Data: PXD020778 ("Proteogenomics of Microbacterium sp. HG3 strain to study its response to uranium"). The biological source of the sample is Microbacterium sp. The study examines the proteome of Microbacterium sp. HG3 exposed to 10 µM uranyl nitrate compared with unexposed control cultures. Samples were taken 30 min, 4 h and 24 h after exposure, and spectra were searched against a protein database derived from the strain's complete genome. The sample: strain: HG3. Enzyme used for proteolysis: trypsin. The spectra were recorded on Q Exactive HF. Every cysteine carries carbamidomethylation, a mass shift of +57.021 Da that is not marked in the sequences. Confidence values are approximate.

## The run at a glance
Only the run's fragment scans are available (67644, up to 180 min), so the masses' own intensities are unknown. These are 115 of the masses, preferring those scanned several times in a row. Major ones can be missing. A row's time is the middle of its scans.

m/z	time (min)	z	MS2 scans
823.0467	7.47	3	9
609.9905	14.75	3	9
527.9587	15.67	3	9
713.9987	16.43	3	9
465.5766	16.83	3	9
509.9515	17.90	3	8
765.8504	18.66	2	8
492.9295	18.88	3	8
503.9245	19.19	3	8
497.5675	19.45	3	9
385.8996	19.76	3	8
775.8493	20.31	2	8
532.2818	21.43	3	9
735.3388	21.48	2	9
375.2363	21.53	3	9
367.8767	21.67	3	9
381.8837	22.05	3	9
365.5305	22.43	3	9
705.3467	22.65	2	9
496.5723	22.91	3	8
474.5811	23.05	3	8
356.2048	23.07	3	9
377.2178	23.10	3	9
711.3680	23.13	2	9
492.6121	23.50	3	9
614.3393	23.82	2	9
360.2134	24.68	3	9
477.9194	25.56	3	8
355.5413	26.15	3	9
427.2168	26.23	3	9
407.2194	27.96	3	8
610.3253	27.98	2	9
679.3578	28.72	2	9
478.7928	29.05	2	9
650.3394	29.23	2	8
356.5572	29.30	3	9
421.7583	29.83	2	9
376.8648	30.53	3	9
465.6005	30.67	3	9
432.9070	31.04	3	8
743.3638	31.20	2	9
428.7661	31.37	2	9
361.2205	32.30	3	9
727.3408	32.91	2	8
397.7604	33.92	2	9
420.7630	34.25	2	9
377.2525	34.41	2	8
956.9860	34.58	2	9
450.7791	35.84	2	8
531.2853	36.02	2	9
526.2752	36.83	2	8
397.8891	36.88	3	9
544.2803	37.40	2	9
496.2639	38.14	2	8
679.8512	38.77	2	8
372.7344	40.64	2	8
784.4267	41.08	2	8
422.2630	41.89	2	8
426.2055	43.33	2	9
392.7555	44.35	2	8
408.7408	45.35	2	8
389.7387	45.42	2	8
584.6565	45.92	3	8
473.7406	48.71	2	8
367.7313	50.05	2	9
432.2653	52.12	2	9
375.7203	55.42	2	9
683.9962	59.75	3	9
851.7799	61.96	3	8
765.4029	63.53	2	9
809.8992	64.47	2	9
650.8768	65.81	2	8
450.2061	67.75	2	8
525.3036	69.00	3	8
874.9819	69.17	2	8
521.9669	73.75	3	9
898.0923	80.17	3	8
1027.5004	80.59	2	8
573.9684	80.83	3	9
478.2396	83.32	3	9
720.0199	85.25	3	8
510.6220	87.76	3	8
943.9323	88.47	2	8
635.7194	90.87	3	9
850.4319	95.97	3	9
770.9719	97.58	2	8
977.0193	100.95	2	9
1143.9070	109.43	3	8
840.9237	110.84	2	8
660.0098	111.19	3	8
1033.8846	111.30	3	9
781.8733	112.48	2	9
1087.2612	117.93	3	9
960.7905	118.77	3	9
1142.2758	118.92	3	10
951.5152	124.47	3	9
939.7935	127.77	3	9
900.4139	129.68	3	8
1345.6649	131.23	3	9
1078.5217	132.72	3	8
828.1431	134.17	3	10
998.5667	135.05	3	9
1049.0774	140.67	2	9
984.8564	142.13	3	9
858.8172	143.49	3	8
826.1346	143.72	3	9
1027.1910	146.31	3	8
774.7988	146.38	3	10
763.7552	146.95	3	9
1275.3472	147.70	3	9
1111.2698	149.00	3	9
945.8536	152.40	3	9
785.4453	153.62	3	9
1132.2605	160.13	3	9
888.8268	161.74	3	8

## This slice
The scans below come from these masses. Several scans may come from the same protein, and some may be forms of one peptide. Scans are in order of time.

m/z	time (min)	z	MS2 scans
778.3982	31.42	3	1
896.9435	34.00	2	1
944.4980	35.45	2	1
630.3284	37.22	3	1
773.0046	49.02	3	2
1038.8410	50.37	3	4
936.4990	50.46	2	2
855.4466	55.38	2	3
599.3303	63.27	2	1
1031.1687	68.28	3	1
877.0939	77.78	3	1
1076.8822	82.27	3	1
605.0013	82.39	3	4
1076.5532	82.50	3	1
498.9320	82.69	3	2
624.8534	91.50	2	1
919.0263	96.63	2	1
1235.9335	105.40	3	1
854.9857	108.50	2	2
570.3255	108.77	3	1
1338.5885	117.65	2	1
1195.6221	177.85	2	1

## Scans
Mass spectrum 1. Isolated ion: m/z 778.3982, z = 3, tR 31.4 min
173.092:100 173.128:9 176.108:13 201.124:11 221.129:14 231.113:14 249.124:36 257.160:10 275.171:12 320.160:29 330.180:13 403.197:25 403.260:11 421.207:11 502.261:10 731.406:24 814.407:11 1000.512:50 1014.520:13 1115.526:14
ID: TAFTVTGDRVAVDGPDAEQKQK [very likely, 90%]
Fragment annotation:
b(2)	173.09
y(9)	1000.51
internal-FT	249.12
b(3)	320.16
b(4)-H2O	403.20
y(6)	731.41
y(10)	1115.53
internal-FT-H2O	231.11
internal-FT-CO	221.13
y(2)	275.17
b(4)	421.21
internal-TV	201.12
y(3)	403.26
y(2)-H2O	257.16
b(5)-H2O	502.26
internal-TV-CO	173.13

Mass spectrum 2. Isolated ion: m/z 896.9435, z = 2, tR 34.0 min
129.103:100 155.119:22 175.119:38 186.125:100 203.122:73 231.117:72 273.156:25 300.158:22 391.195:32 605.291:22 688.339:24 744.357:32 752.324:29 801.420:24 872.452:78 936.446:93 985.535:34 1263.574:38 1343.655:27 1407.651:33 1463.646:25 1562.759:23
ID: ISGKDDQIALM(ox)VDSER [very likely, 90%]
Fragment annotation:
y(8)	936.45
y(8)-CH4SO	872.45
y(1)	175.12
y(9)-CH4SO	985.54
y(12)	1407.65
y(3)	391.20
b(7)	744.36
y(6)	752.32
y(12)-CH4SO	1343.66
internal-SGK	273.16
y(5)	605.29

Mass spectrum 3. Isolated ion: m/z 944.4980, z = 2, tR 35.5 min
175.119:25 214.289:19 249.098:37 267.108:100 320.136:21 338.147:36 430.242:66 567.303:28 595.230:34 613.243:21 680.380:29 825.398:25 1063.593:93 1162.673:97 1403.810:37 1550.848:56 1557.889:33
ID: EHAM(ox)GAIVNGIVLHGPTR [near certain, 99%]
Fragment annotation:
b(2)	267.11
y(11)	1162.67
y(10)	1063.59
y(4)	430.24
y(15)	1550.85
b(2)-H2O	249.10
y(14)	1403.81
b(3)	338.15
b(6)-H2O	595.23
y(16)-CH4SO	1557.89
y(6)	680.38
y(5)	567.30
b(8)	825.40
y(1)	175.12
b(6)	613.24
b(3)-H2O	320.14

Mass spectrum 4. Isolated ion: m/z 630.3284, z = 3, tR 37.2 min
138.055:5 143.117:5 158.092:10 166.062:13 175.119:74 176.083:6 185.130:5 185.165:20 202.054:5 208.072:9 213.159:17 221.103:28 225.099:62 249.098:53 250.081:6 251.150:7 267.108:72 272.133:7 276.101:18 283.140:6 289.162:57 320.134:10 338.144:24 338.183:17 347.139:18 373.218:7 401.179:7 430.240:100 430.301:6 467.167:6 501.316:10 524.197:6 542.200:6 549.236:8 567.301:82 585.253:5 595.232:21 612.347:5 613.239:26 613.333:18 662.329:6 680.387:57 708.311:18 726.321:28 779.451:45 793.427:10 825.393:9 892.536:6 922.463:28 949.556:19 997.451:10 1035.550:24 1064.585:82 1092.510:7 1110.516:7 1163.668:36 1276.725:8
Relative to scan 3, this peptide measures about 0.98 Da heavier. Shared peaks include that scan's b(2), b(3), b(6), b(8), y(1), y(4), y(5) and y(6). Moved by the same mass: that scan's y(10) to 1064.59.
ID: EHAM(ox)GAIVN(deam)GIVLHGPTR [near certain, 99%]
Fragment annotation:
y(4)	430.24
y(10)	1064.59
y(5)	567.30
y(1)	175.12
b(2)	267.11
y(6)	680.39
b(2)-H2O	249.10
y(7)	779.45
b(7)	726.32
b(6)	613.24
b(3)	338.14
b(6)-H2O	595.23
internal-IV-CO	185.17
y(9)	949.56
internal-AM(ox)GA	347.14
b(7)-H2O	708.31
internal-AM(ox)G	276.10
internal-IV	213.16
b(10)	997.45
y(1)-NH3	158.09
b(3)-H2O	320.13
b(8)	825.39
y(12)	1276.73
y(3)	373.22
b(11)	1110.52
b(11)-H2O	1092.51
internal-LH	251.15
b(5)-H2O	524.20
b(5)	542.20
y(8)	892.54
b(4)-H2O	467.17
b(7)-CH4SO	662.33
internal-AI	185.13

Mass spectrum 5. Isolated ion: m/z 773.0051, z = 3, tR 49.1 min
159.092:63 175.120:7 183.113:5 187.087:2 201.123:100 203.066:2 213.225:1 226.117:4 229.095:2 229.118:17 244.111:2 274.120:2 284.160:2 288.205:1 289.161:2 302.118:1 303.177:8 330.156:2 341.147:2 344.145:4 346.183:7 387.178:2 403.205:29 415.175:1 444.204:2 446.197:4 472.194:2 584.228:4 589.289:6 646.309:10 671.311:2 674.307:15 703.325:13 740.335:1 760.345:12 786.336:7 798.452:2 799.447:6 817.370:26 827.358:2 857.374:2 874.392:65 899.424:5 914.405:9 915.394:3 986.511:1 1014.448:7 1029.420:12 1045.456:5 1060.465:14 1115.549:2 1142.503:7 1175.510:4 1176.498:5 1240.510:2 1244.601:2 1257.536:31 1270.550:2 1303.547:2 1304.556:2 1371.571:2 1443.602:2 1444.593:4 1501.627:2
ID: DIDSSRPQDQDWGGGGGWGGGGR [near certain, 99%]
Fragment annotation:
a(2)	201.12
y(11)	874.39
Imm-W	159.09
b(11)	1257.54
y(5)	403.21
y(10)	817.37
b(2)	229.12
b(6)	674.31
y(12)	1060.47
y(8)	703.33
y(9)	760.35
y(7)	646.31
y(1)	175.12
y(4)	346.18
b(9)	1014.45
b(10)	1142.50
y(6)	589.29
b(8)	899.42
b(3)	344.15
internal-PQDQD	584.23
y(13)	1175.51
internal-DSSR	446.20
internal-PQ	226.12
internal-GGGG	229.10
y(14) 13C	1304.56
internal-DS	203.07
internal-PQD	341.15
b(16)-H2O++	827.36
b(11)-NH3	1240.51
y(11)-NH3	857.37
b(12)	1443.60
y(3)	289.16
y(14)	1303.55

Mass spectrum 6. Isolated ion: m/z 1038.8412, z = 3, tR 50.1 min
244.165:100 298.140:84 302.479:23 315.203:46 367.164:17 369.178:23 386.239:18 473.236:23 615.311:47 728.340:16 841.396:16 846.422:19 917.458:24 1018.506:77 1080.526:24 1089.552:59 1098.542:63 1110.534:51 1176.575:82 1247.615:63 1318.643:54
ID: AAKSDAAPEASVPAEASATAAASATAETTEAAPK [very likely, 90%]
Fragment annotation:
y(2)	244.17
internal-APE	298.14
y(12)	1176.58
y(10)	1018.51
b(12)	1098.54
y(13)	1247.62
y(11)	1089.55
y(14)	1318.64
b(7)	615.31
y(3)	315.20
y(9)	917.46
b(12)-H2O	1080.53
internal-AAPE	369.18
b(5)	473.24
y(8)	846.42
y(4)	386.24

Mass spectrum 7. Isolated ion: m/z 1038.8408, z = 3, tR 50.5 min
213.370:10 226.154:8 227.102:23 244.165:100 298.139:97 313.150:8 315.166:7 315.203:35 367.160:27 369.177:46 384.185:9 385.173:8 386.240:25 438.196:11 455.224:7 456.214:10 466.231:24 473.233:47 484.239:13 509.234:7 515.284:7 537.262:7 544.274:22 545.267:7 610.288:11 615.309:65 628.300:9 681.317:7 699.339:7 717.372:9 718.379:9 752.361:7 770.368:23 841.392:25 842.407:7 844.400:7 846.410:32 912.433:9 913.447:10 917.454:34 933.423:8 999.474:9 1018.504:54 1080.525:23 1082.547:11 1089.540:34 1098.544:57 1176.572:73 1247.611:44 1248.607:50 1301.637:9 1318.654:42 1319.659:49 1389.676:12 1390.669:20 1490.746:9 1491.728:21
Same precursor as scan 6 and at about the same time. Shared peaks include scan 6's y(4), y(8), y(9), y(10), y(11), y(12), y(13) and y(14).
ID: AAKSDAAPEASVPAEASATAAASATAETTEAAPK [near certain, 99%]
Fragment annotation:
y(2)	244.17
internal-APE	298.14
y(12)	1176.57
b(7)	615.31
b(12)	1098.54
y(10)	1018.50
b(14)-H2O	1248.61
y(14) 13C	1319.66
b(5)	473.23
internal-AAPE	369.18
y(13)	1247.61
y(14)	1318.65
y(3)	315.20
y(9)	917.45
y(11)	1089.54
y(8)	846.41
y(4)	386.24
b(9)	841.39
internal-PE	227.10
b(12)-H2O	1080.53
b(6)	544.27
y(15) 13C	1390.67
internal-PEASV	484.24
y(15)	1389.68
b(5)-NH3	456.21
y(14)-NH3	1301.64
y(16)	1490.75
b(10)	912.43
b(11)	999.47
y(7)	717.37
internal-PEAS	385.17
y(2)-H2O	226.15
y(11)++	545.27
internal-ATAA	315.17
y(5)	515.28
b(5)-H2O	455.22

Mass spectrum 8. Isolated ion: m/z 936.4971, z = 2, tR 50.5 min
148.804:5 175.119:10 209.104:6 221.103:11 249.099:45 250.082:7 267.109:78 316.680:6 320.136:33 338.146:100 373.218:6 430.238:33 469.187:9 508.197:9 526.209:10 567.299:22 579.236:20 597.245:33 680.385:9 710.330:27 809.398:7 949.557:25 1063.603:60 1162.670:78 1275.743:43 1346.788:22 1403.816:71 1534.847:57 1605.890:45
Relative to scan 3, the neutral mass is about 16.00 Da lighter. The peaks in common include scan 3's b(3), y(1), y(4), y(5), y(6), y(10), y(11) and y(14). Moved by the same mass: scan 3's b(6) to 597.25, b(8) to 809.40, y(15) to 1534.85.
ID: EHAMGAIVNGIVLHGPTR [near certain, 99%]
Fragment annotation:
b(3)	338.15
b(2)	267.11
y(11)	1162.67
y(14)	1403.82
y(10)	1063.60
y(15)	1534.85
y(16)	1605.89
b(2)-H2O	249.10
y(12)	1275.74
b(3)-H2O	320.14
b(6)	597.25
y(4)	430.24
b(7)	710.33
y(9)	949.56
y(13)	1346.79
y(5)	567.30
b(6)-H2O	579.24
y(1)	175.12
b(5)	526.21
b(5)-H2O	508.20
y(6)	680.39
b(4)	469.19
b(8)	809.40
y(3)	373.22
internal-HA	209.10

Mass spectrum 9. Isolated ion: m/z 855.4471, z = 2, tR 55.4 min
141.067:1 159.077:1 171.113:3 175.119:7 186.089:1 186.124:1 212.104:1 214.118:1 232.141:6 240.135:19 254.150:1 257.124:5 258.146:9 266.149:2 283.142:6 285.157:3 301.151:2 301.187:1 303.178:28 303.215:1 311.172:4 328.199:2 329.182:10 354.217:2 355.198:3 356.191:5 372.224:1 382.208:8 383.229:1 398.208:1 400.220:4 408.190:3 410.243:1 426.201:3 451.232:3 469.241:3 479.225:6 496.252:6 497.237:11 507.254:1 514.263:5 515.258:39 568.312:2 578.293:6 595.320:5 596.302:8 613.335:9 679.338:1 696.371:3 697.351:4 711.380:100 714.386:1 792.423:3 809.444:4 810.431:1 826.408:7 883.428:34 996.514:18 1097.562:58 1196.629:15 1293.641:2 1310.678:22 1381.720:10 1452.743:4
ID: GTVAANVTLGDPVPDAGR [near certain, 99%]
Fragment annotation:
y(7)	711.38
y(11)	1097.56
y(5)	515.26
y(9)	883.43
y(3)	303.18
y(13)	1310.68
b(3)-H2O	240.14
y(10)	996.51
y(12)	1196.63
b(6)-NH3	497.24
y(14)	1381.72
b(4)	329.18
b(3)	258.15
b(7)	613.34
b(5)-H2O	382.21
b(7)-NH3	596.30
y(8)	826.41
y(1)	175.12
y(2)	232.14
b(6)-H2O	496.25
b(7)-H2O	595.32
internal-AAN	257.12
internal-VAAN	356.19
b(6)	514.26
b(4)-H2O	311.17
b(8)-NH3	697.35
y(15)	1452.74
b(5)	400.22
internal-VA	171.11
b(8)-H2O	696.37
internal-ANV	285.16
y(13)-NH3	1293.64
a(5)	372.22
internal-NV	214.12
b(8)	714.39
internal-AN	186.09
b(2)	159.08
a(4)	301.19
b(2)-H2O	141.07
b(9)-NH3	810.43
internal-NV-CO	186.12

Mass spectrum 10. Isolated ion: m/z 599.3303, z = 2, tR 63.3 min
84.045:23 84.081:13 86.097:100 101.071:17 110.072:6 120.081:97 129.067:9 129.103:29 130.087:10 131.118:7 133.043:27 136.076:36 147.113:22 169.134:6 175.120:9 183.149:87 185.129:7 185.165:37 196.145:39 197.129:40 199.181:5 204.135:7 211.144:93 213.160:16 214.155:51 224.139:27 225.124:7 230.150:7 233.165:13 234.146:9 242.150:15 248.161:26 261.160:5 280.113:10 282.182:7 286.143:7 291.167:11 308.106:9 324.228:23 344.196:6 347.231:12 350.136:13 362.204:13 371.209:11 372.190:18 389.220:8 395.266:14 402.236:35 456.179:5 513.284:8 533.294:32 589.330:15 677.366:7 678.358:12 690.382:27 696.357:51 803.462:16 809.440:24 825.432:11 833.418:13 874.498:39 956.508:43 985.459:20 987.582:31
ID: QLFLYGEVTK [near certain, 99%]
Fragment annotation:
Imm-L/I	86.10
Imm-F	120.08
y(6)	696.36
a(2)	214.16
y(8)	956.51
Imm-Y	136.08
y(5)	533.29
y(1)-H2O	129.10
b(2)-H2O	224.14
y(2)	248.16
y(7)	809.44
Imm-E-H2O	84.05
y(1)	147.11
b(3)-NH3	372.19
a(1)	101.07
b(2)	242.15
Imm-K-NH3	84.08
b(7)-H2O	833.42
internal-YGE	350.14
internal-LF-CO	233.17
y(3)	347.23
b(3)-H2O	371.21
y(1)-NH3	130.09
b(3)	389.22
b(2)-NH3	225.12
y(2)-H2O	230.15
internal-GEV	286.14
internal-LF	261.16
Probable second peptide in the scan: PLIALTGGIASGK (2+, m/z 599.36): y(2) 204.14, b(2) 211.14, y(3) 291.17, b(3) 324.23, y(4) 362.20, b(4) 395.27, y(7) 589.33, y(8) 690.38, y(9) 803.46, y(10) 874.50, y(11) 987.58

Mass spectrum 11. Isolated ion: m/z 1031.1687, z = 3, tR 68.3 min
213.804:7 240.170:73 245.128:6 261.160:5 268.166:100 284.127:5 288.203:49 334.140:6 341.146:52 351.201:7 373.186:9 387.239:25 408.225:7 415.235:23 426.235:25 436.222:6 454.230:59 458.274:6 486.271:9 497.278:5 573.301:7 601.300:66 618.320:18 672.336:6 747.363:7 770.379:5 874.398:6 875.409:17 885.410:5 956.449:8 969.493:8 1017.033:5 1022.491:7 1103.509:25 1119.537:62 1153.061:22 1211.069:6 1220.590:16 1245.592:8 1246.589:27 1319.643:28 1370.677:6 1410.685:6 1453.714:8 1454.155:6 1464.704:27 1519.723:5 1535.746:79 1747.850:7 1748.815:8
ID: GEPGIFADSGEKRPDAPFTPFQENSELR [near certain, 99%]
Fragment annotation:
internal-PGI	268.17
y(13)	1535.75
b(6)	601.30
y(9)	1119.54
b(5)	454.23
b(4)	341.15
y(2)	288.20
y(23)++	1319.64
y(12)	1464.70
a(5)	426.24
internal-PGIF	415.24
y(20)++	1153.06
y(5)	618.32
y(7)	875.41
y(10)	1220.59
y(4)-H2O	486.27
internal-PFQ	373.19
y(6)	747.36
y(8)	1022.49
a(6)	573.30
y(15)	1747.85
b(5)-H2O	436.22
b(7)	672.34
internal-FAD	334.14
internal-PF	245.13
b(9)	874.40
internal-IF	261.16
b(3)	284.13

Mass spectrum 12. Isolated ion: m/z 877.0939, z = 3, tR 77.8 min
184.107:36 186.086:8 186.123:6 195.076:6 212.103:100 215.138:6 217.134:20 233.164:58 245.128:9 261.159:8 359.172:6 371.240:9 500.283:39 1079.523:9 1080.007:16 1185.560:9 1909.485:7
ID: FLPNPFWNEELRGQTGQDEPVR [toss-up, 60%]
Fragment annotation:
a(2)	233.16
y(4)	500.28
y(3)	371.24
y(18)++	1079.52
b(2)	261.16
y(3)++	186.12
internal-NPF	359.17

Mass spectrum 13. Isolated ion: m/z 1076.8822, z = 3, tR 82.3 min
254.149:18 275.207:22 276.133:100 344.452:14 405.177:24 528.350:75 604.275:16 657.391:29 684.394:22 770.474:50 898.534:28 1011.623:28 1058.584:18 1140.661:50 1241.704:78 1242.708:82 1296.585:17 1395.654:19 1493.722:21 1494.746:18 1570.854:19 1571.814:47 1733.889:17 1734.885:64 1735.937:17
ID: FQEQAEKFGTEVVYDDVTELQLEGPVKK via the M+2 peak [very likely, 90%]
Fragment annotation:
b(2)	276.13
y(11) 13C	1242.71
y(11)	1241.70
y(5)	528.35
y(15) 13C	1734.89
y(7)	770.47
y(10)	1140.66
y(6)	657.39
y(8)	898.53
y(9)	1011.62
b(3)	405.18
y(2)	275.21
b(13)	1493.72
internal-GPV	254.15
y(15)	1733.89
b(5)	604.28

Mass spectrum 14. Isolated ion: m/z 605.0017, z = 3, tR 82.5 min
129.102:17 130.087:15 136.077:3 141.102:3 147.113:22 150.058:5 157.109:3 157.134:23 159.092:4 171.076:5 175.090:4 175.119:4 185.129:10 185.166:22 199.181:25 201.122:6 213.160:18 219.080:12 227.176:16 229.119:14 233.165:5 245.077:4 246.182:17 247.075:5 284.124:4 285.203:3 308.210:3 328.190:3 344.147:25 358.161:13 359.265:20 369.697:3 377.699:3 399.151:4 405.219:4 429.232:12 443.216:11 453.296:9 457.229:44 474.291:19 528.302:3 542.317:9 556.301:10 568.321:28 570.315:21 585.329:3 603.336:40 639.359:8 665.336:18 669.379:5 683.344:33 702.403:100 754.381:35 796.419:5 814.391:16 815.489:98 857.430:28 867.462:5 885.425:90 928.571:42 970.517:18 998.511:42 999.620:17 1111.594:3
ID: RKPADDMAIIVEDLVK [near certain, 99%]
Fragment annotation:
y(6)	702.40
y(7)	815.49
b(8)	885.43
internal-IVED	457.23
y(8)	928.57
b(9)	998.51
y(5)	603.34
b(6)	683.34
b(5)	568.32
a(8)	857.43
internal-II-CO	199.18
internal-VED	344.15
internal-AI-CO	157.13
y(1)	147.11
internal-IV-CO	185.17
y(3)	359.27
y(4)	474.29
b(6)-H2O	665.34
a(9)	970.52
internal-IV	213.16
y(2)	246.18
y(1)-H2O	129.10
b(7)	814.39
internal-II	227.18
y(1)-NH3	130.09
internal-VE	229.12
internal-EDL	358.16
internal-DM-CO	219.08
b(8)++	443.22
internal-AI	185.13
b(10)++	556.30
b(4)	453.30
internal-VE-CO	201.12
internal-DM	247.08
internal-PADD	399.15
internal-ED	245.08
internal-PAD	284.12
b(2)	285.20
b(10)	1111.59
y(5)-H2O	585.33

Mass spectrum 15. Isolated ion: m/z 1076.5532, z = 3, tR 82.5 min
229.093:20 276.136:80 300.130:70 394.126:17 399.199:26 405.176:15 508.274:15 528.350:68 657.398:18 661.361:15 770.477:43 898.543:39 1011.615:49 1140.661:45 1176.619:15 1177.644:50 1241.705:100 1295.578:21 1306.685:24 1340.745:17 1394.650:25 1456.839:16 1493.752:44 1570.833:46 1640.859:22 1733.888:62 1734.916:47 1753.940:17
ID: FQEQAEKFGTEVVYDDVTELQLEGPVKK via the M+1 peak [very likely, 90%]
Fragment annotation:
y(11)	1241.71
b(2)	276.14
y(5)	528.35
y(15)	1733.89
y(9)	1011.62
y(14)	1570.83
y(10)	1140.66
b(13)	1493.75
y(7)	770.48
y(8)	898.54
b(12)	1394.65
b(11)	1295.58
y(6)	657.40
internal-YDD	394.13
b(3)	405.18

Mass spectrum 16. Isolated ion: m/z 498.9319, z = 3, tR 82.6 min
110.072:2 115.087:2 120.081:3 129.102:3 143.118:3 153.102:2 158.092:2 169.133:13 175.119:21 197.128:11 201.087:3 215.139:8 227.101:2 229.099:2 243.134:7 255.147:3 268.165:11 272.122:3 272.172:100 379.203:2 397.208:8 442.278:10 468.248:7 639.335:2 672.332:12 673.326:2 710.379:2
ID: IEPVAEALGDLDPR [very likely, 90%]
Fragment annotation:
y(2)	272.17
y(1)	175.12
internal-PV-CO	169.13
y(6)	672.33
internal-PVA	268.17
internal-PV	197.13
a(2)	215.14
internal-EPVA	397.21
internal-PVAEA	468.25
b(2)	243.13
internal-AE	201.09
y(2)-NH3	255.15
internal-AEA	272.12
b(7)	710.38
b(6)	639.34
y(1)-NH3	158.09
internal-EP	227.10

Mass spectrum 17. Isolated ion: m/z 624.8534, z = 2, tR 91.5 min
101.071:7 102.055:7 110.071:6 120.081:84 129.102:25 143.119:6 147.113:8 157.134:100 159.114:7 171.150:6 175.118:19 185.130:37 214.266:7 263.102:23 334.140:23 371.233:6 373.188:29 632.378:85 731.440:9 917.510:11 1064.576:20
ID: AIFDAVPFQLK [near certain, 99%]
Fragment annotation:
a(2)	157.13
y(5)	632.38
Imm-F	120.08
b(2)	185.13
internal-PFQ	373.19
y(1)-H2O	129.10
internal-FD	263.10
internal-FDA	334.14
y(9)	1064.58
y(8)	917.51
y(6)	731.44
y(1)	147.11
Imm-Q	101.07
y(3)-NH3	371.23

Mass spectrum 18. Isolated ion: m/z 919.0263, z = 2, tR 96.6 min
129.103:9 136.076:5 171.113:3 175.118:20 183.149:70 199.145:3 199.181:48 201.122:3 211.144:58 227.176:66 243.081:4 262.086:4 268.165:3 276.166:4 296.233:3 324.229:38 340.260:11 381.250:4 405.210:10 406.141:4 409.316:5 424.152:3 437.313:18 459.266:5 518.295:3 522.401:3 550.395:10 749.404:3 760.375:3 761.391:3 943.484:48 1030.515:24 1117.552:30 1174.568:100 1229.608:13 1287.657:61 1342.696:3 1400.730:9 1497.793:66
ID: LILPILGSSPEQAITER [near certain, 99%]
Fragment annotation:
y(11)	1174.57
internal-LP-CO	183.15
b(2)	227.18
y(14)	1497.79
y(12)	1287.66
internal-LP	211.14
a(2)	199.18
y(8)	943.48
internal-ILP	324.23
y(10)	1117.55
y(9)	1030.52
y(1)	175.12
b(4)	437.31
b(3)	340.26
b(5)	550.40
y(3)	405.21
y(13)	1400.73
a(4)	409.32
internal-PILG	381.25
y(4)	518.30
a(5)	522.40
internal-LG	171.11
y(14)++	749.40

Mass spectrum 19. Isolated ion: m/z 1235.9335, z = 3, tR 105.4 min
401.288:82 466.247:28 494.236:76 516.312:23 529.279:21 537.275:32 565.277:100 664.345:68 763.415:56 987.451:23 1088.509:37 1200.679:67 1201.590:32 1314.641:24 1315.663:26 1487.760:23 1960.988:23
ID: ALDGHAVVLDDDAYAAAVAAAAATGTASDDRFDDLIR via the M+2 peak [toss-up, 60%]
Fragment annotation:
b(6)	565.28
y(3)	401.29
b(5)	494.24
b(7)	664.35
b(8)	763.42
y(4)	516.31

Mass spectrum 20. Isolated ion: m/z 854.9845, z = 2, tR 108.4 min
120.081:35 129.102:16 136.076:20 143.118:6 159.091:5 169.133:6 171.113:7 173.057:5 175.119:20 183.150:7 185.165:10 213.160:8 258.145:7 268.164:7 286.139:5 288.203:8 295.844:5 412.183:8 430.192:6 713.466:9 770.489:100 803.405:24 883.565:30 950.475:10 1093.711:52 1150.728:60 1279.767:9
ID: SGLGDEGPLIGAAALVLR [very likely, 95%]
Fragment annotation:
y(8)	770.49
y(12)	1150.73
y(11)	1093.71
y(9)	883.57
y(1)	175.12
internal-LV-CO	185.17
y(13)	1279.77
y(7)	713.47
y(2)	288.20
b(5)-H2O	412.18
internal-LV	213.16
internal-GPL	268.16
internal-GL	171.11
b(3)	258.15
b(5)	430.19
internal-GL-CO	143.12
internal-LGD	286.14
internal-GD	173.06

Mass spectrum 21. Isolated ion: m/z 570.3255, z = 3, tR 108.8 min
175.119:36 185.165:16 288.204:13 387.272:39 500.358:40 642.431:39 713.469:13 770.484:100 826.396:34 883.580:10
Same neutral mass as scan 20, in a different charge state and at about the same time. The peaks in common include scan 20's y(1), y(2), y(7), y(8) and y(9).
ID: SGLGDEGPLIGAAALVLR [very likely, 85%]
Fragment annotation:
y(8)	770.48
y(4)	500.36
y(3)	387.27
y(6)	642.43
y(1)	175.12
b(9)	826.40
y(2)	288.20
y(7)	713.47
y(9)	883.58

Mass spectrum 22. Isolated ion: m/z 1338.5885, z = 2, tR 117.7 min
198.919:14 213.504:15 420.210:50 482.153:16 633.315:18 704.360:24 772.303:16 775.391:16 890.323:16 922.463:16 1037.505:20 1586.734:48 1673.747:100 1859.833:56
ID: ISGEEDWWSGTDLYDFAANVEGSK [very likely, 90%]
Fragment annotation:
y(16)	1673.75
y(17)	1859.83
y(4)	420.21
y(15)	1586.73
y(7)	704.36
y(10)	1037.51
y(6)	633.32
y(8)	775.39
y(9)	922.46

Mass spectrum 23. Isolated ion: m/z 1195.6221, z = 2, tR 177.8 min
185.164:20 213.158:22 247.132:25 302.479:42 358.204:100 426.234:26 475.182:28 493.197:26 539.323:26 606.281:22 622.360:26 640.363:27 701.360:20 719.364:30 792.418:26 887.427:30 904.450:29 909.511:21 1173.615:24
ID: EFTDLINALAEPLSQLTSTVLD [very likely, 90%]
Fragment annotation:
b(6)	719.36
b(8)-NH3	887.43
b(8)	904.45
b(4)-H2O	475.18
internal-PLSQL	539.32
internal-PLSQ	426.23
b(4)	493.20
y(2)	247.13
b(5)	606.28
b(6)-H2O	701.36

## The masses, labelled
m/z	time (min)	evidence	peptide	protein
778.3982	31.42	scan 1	TAFTVTGDRVAVDGPDAEQKQK	EfeM/EfeO family lipoprotein (A0ACD4B1M9)
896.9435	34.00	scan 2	ISGKDDQIALM(ox)VDSER	Primosomal protein (A0AAJ5VDH8)
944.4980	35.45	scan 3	EHAM(ox)GAIVNGIVLHGPTR	-
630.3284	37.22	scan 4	EHAM(ox)GAIVN(deam)GIVLHGPTR	-
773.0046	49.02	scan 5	DIDSSRPQDQDWGGGGGWGGGGR	-
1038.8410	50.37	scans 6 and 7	AAKSDAAPEASVPAEASATAAASATAETTEAAPK	-
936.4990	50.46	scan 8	EHAMGAIVNGIVLHGPTR	-
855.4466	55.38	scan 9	GTVAANVTLGDPVPDAGR	-
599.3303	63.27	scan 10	QLFLYGEVTK	-
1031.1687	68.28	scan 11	GEPGIFADSGEKRPDAPFTPFQENSELR	-
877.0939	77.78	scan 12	FLPNPFWNEELRGQTGQDEPVR (uncertain)	-
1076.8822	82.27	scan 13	FQEQAEKFGTEVVYDDVTELQLEGPVKK via the M+2 peak	-
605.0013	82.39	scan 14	RKPADDMAIIVEDLVK	Cold shock domain-containing protein (A0ACD4B3U5)
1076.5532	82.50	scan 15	FQEQAEKFGTEVVYDDVTELQLEGPVKK via the M+1 peak	-
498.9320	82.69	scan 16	IEPVAEALGDLDPR	EfeM/EfeO family lipoprotein (A0ACD4B1M9)
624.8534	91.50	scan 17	AIFDAVPFQLK	NCS2 family permease (A0ACD4B9J7)
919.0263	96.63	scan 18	LILPILGSSPEQAITER	-
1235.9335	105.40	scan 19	ALDGHAVVLDDDAYAAAVAAAAATGTASDDRFDDLIR via the M+2 peak (uncertain)	-
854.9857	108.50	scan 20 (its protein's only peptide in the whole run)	SGLGDEGPLIGAAALVLR	ROK family protein (A0AAD3X4N7) (rests on one peptide)
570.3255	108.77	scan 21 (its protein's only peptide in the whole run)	SGLGDEGPLIGAAALVLR	ROK family protein (A0AAD3X4N7) (rests on one peptide)
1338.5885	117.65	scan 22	ISGEEDWWSGTDLYDFAANVEGSK	EfeM/EfeO family lipoprotein (A0ACD4B1M9)
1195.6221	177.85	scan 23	EFTDLINALAEPLSQLTSTVLD	EfeM/EfeO family lipoprotein (A0ACD4B1M9)

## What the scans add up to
- Scans 1, 16, 22 and 23: 4 peptides of EfeM/EfeO family lipoprotein (NMQ05_10435, A0ACD4B1M9, Microbacterium maritypicum). These scans cover residues 121-142, 191-204, 308-331 and 389-410 of its 410 residues.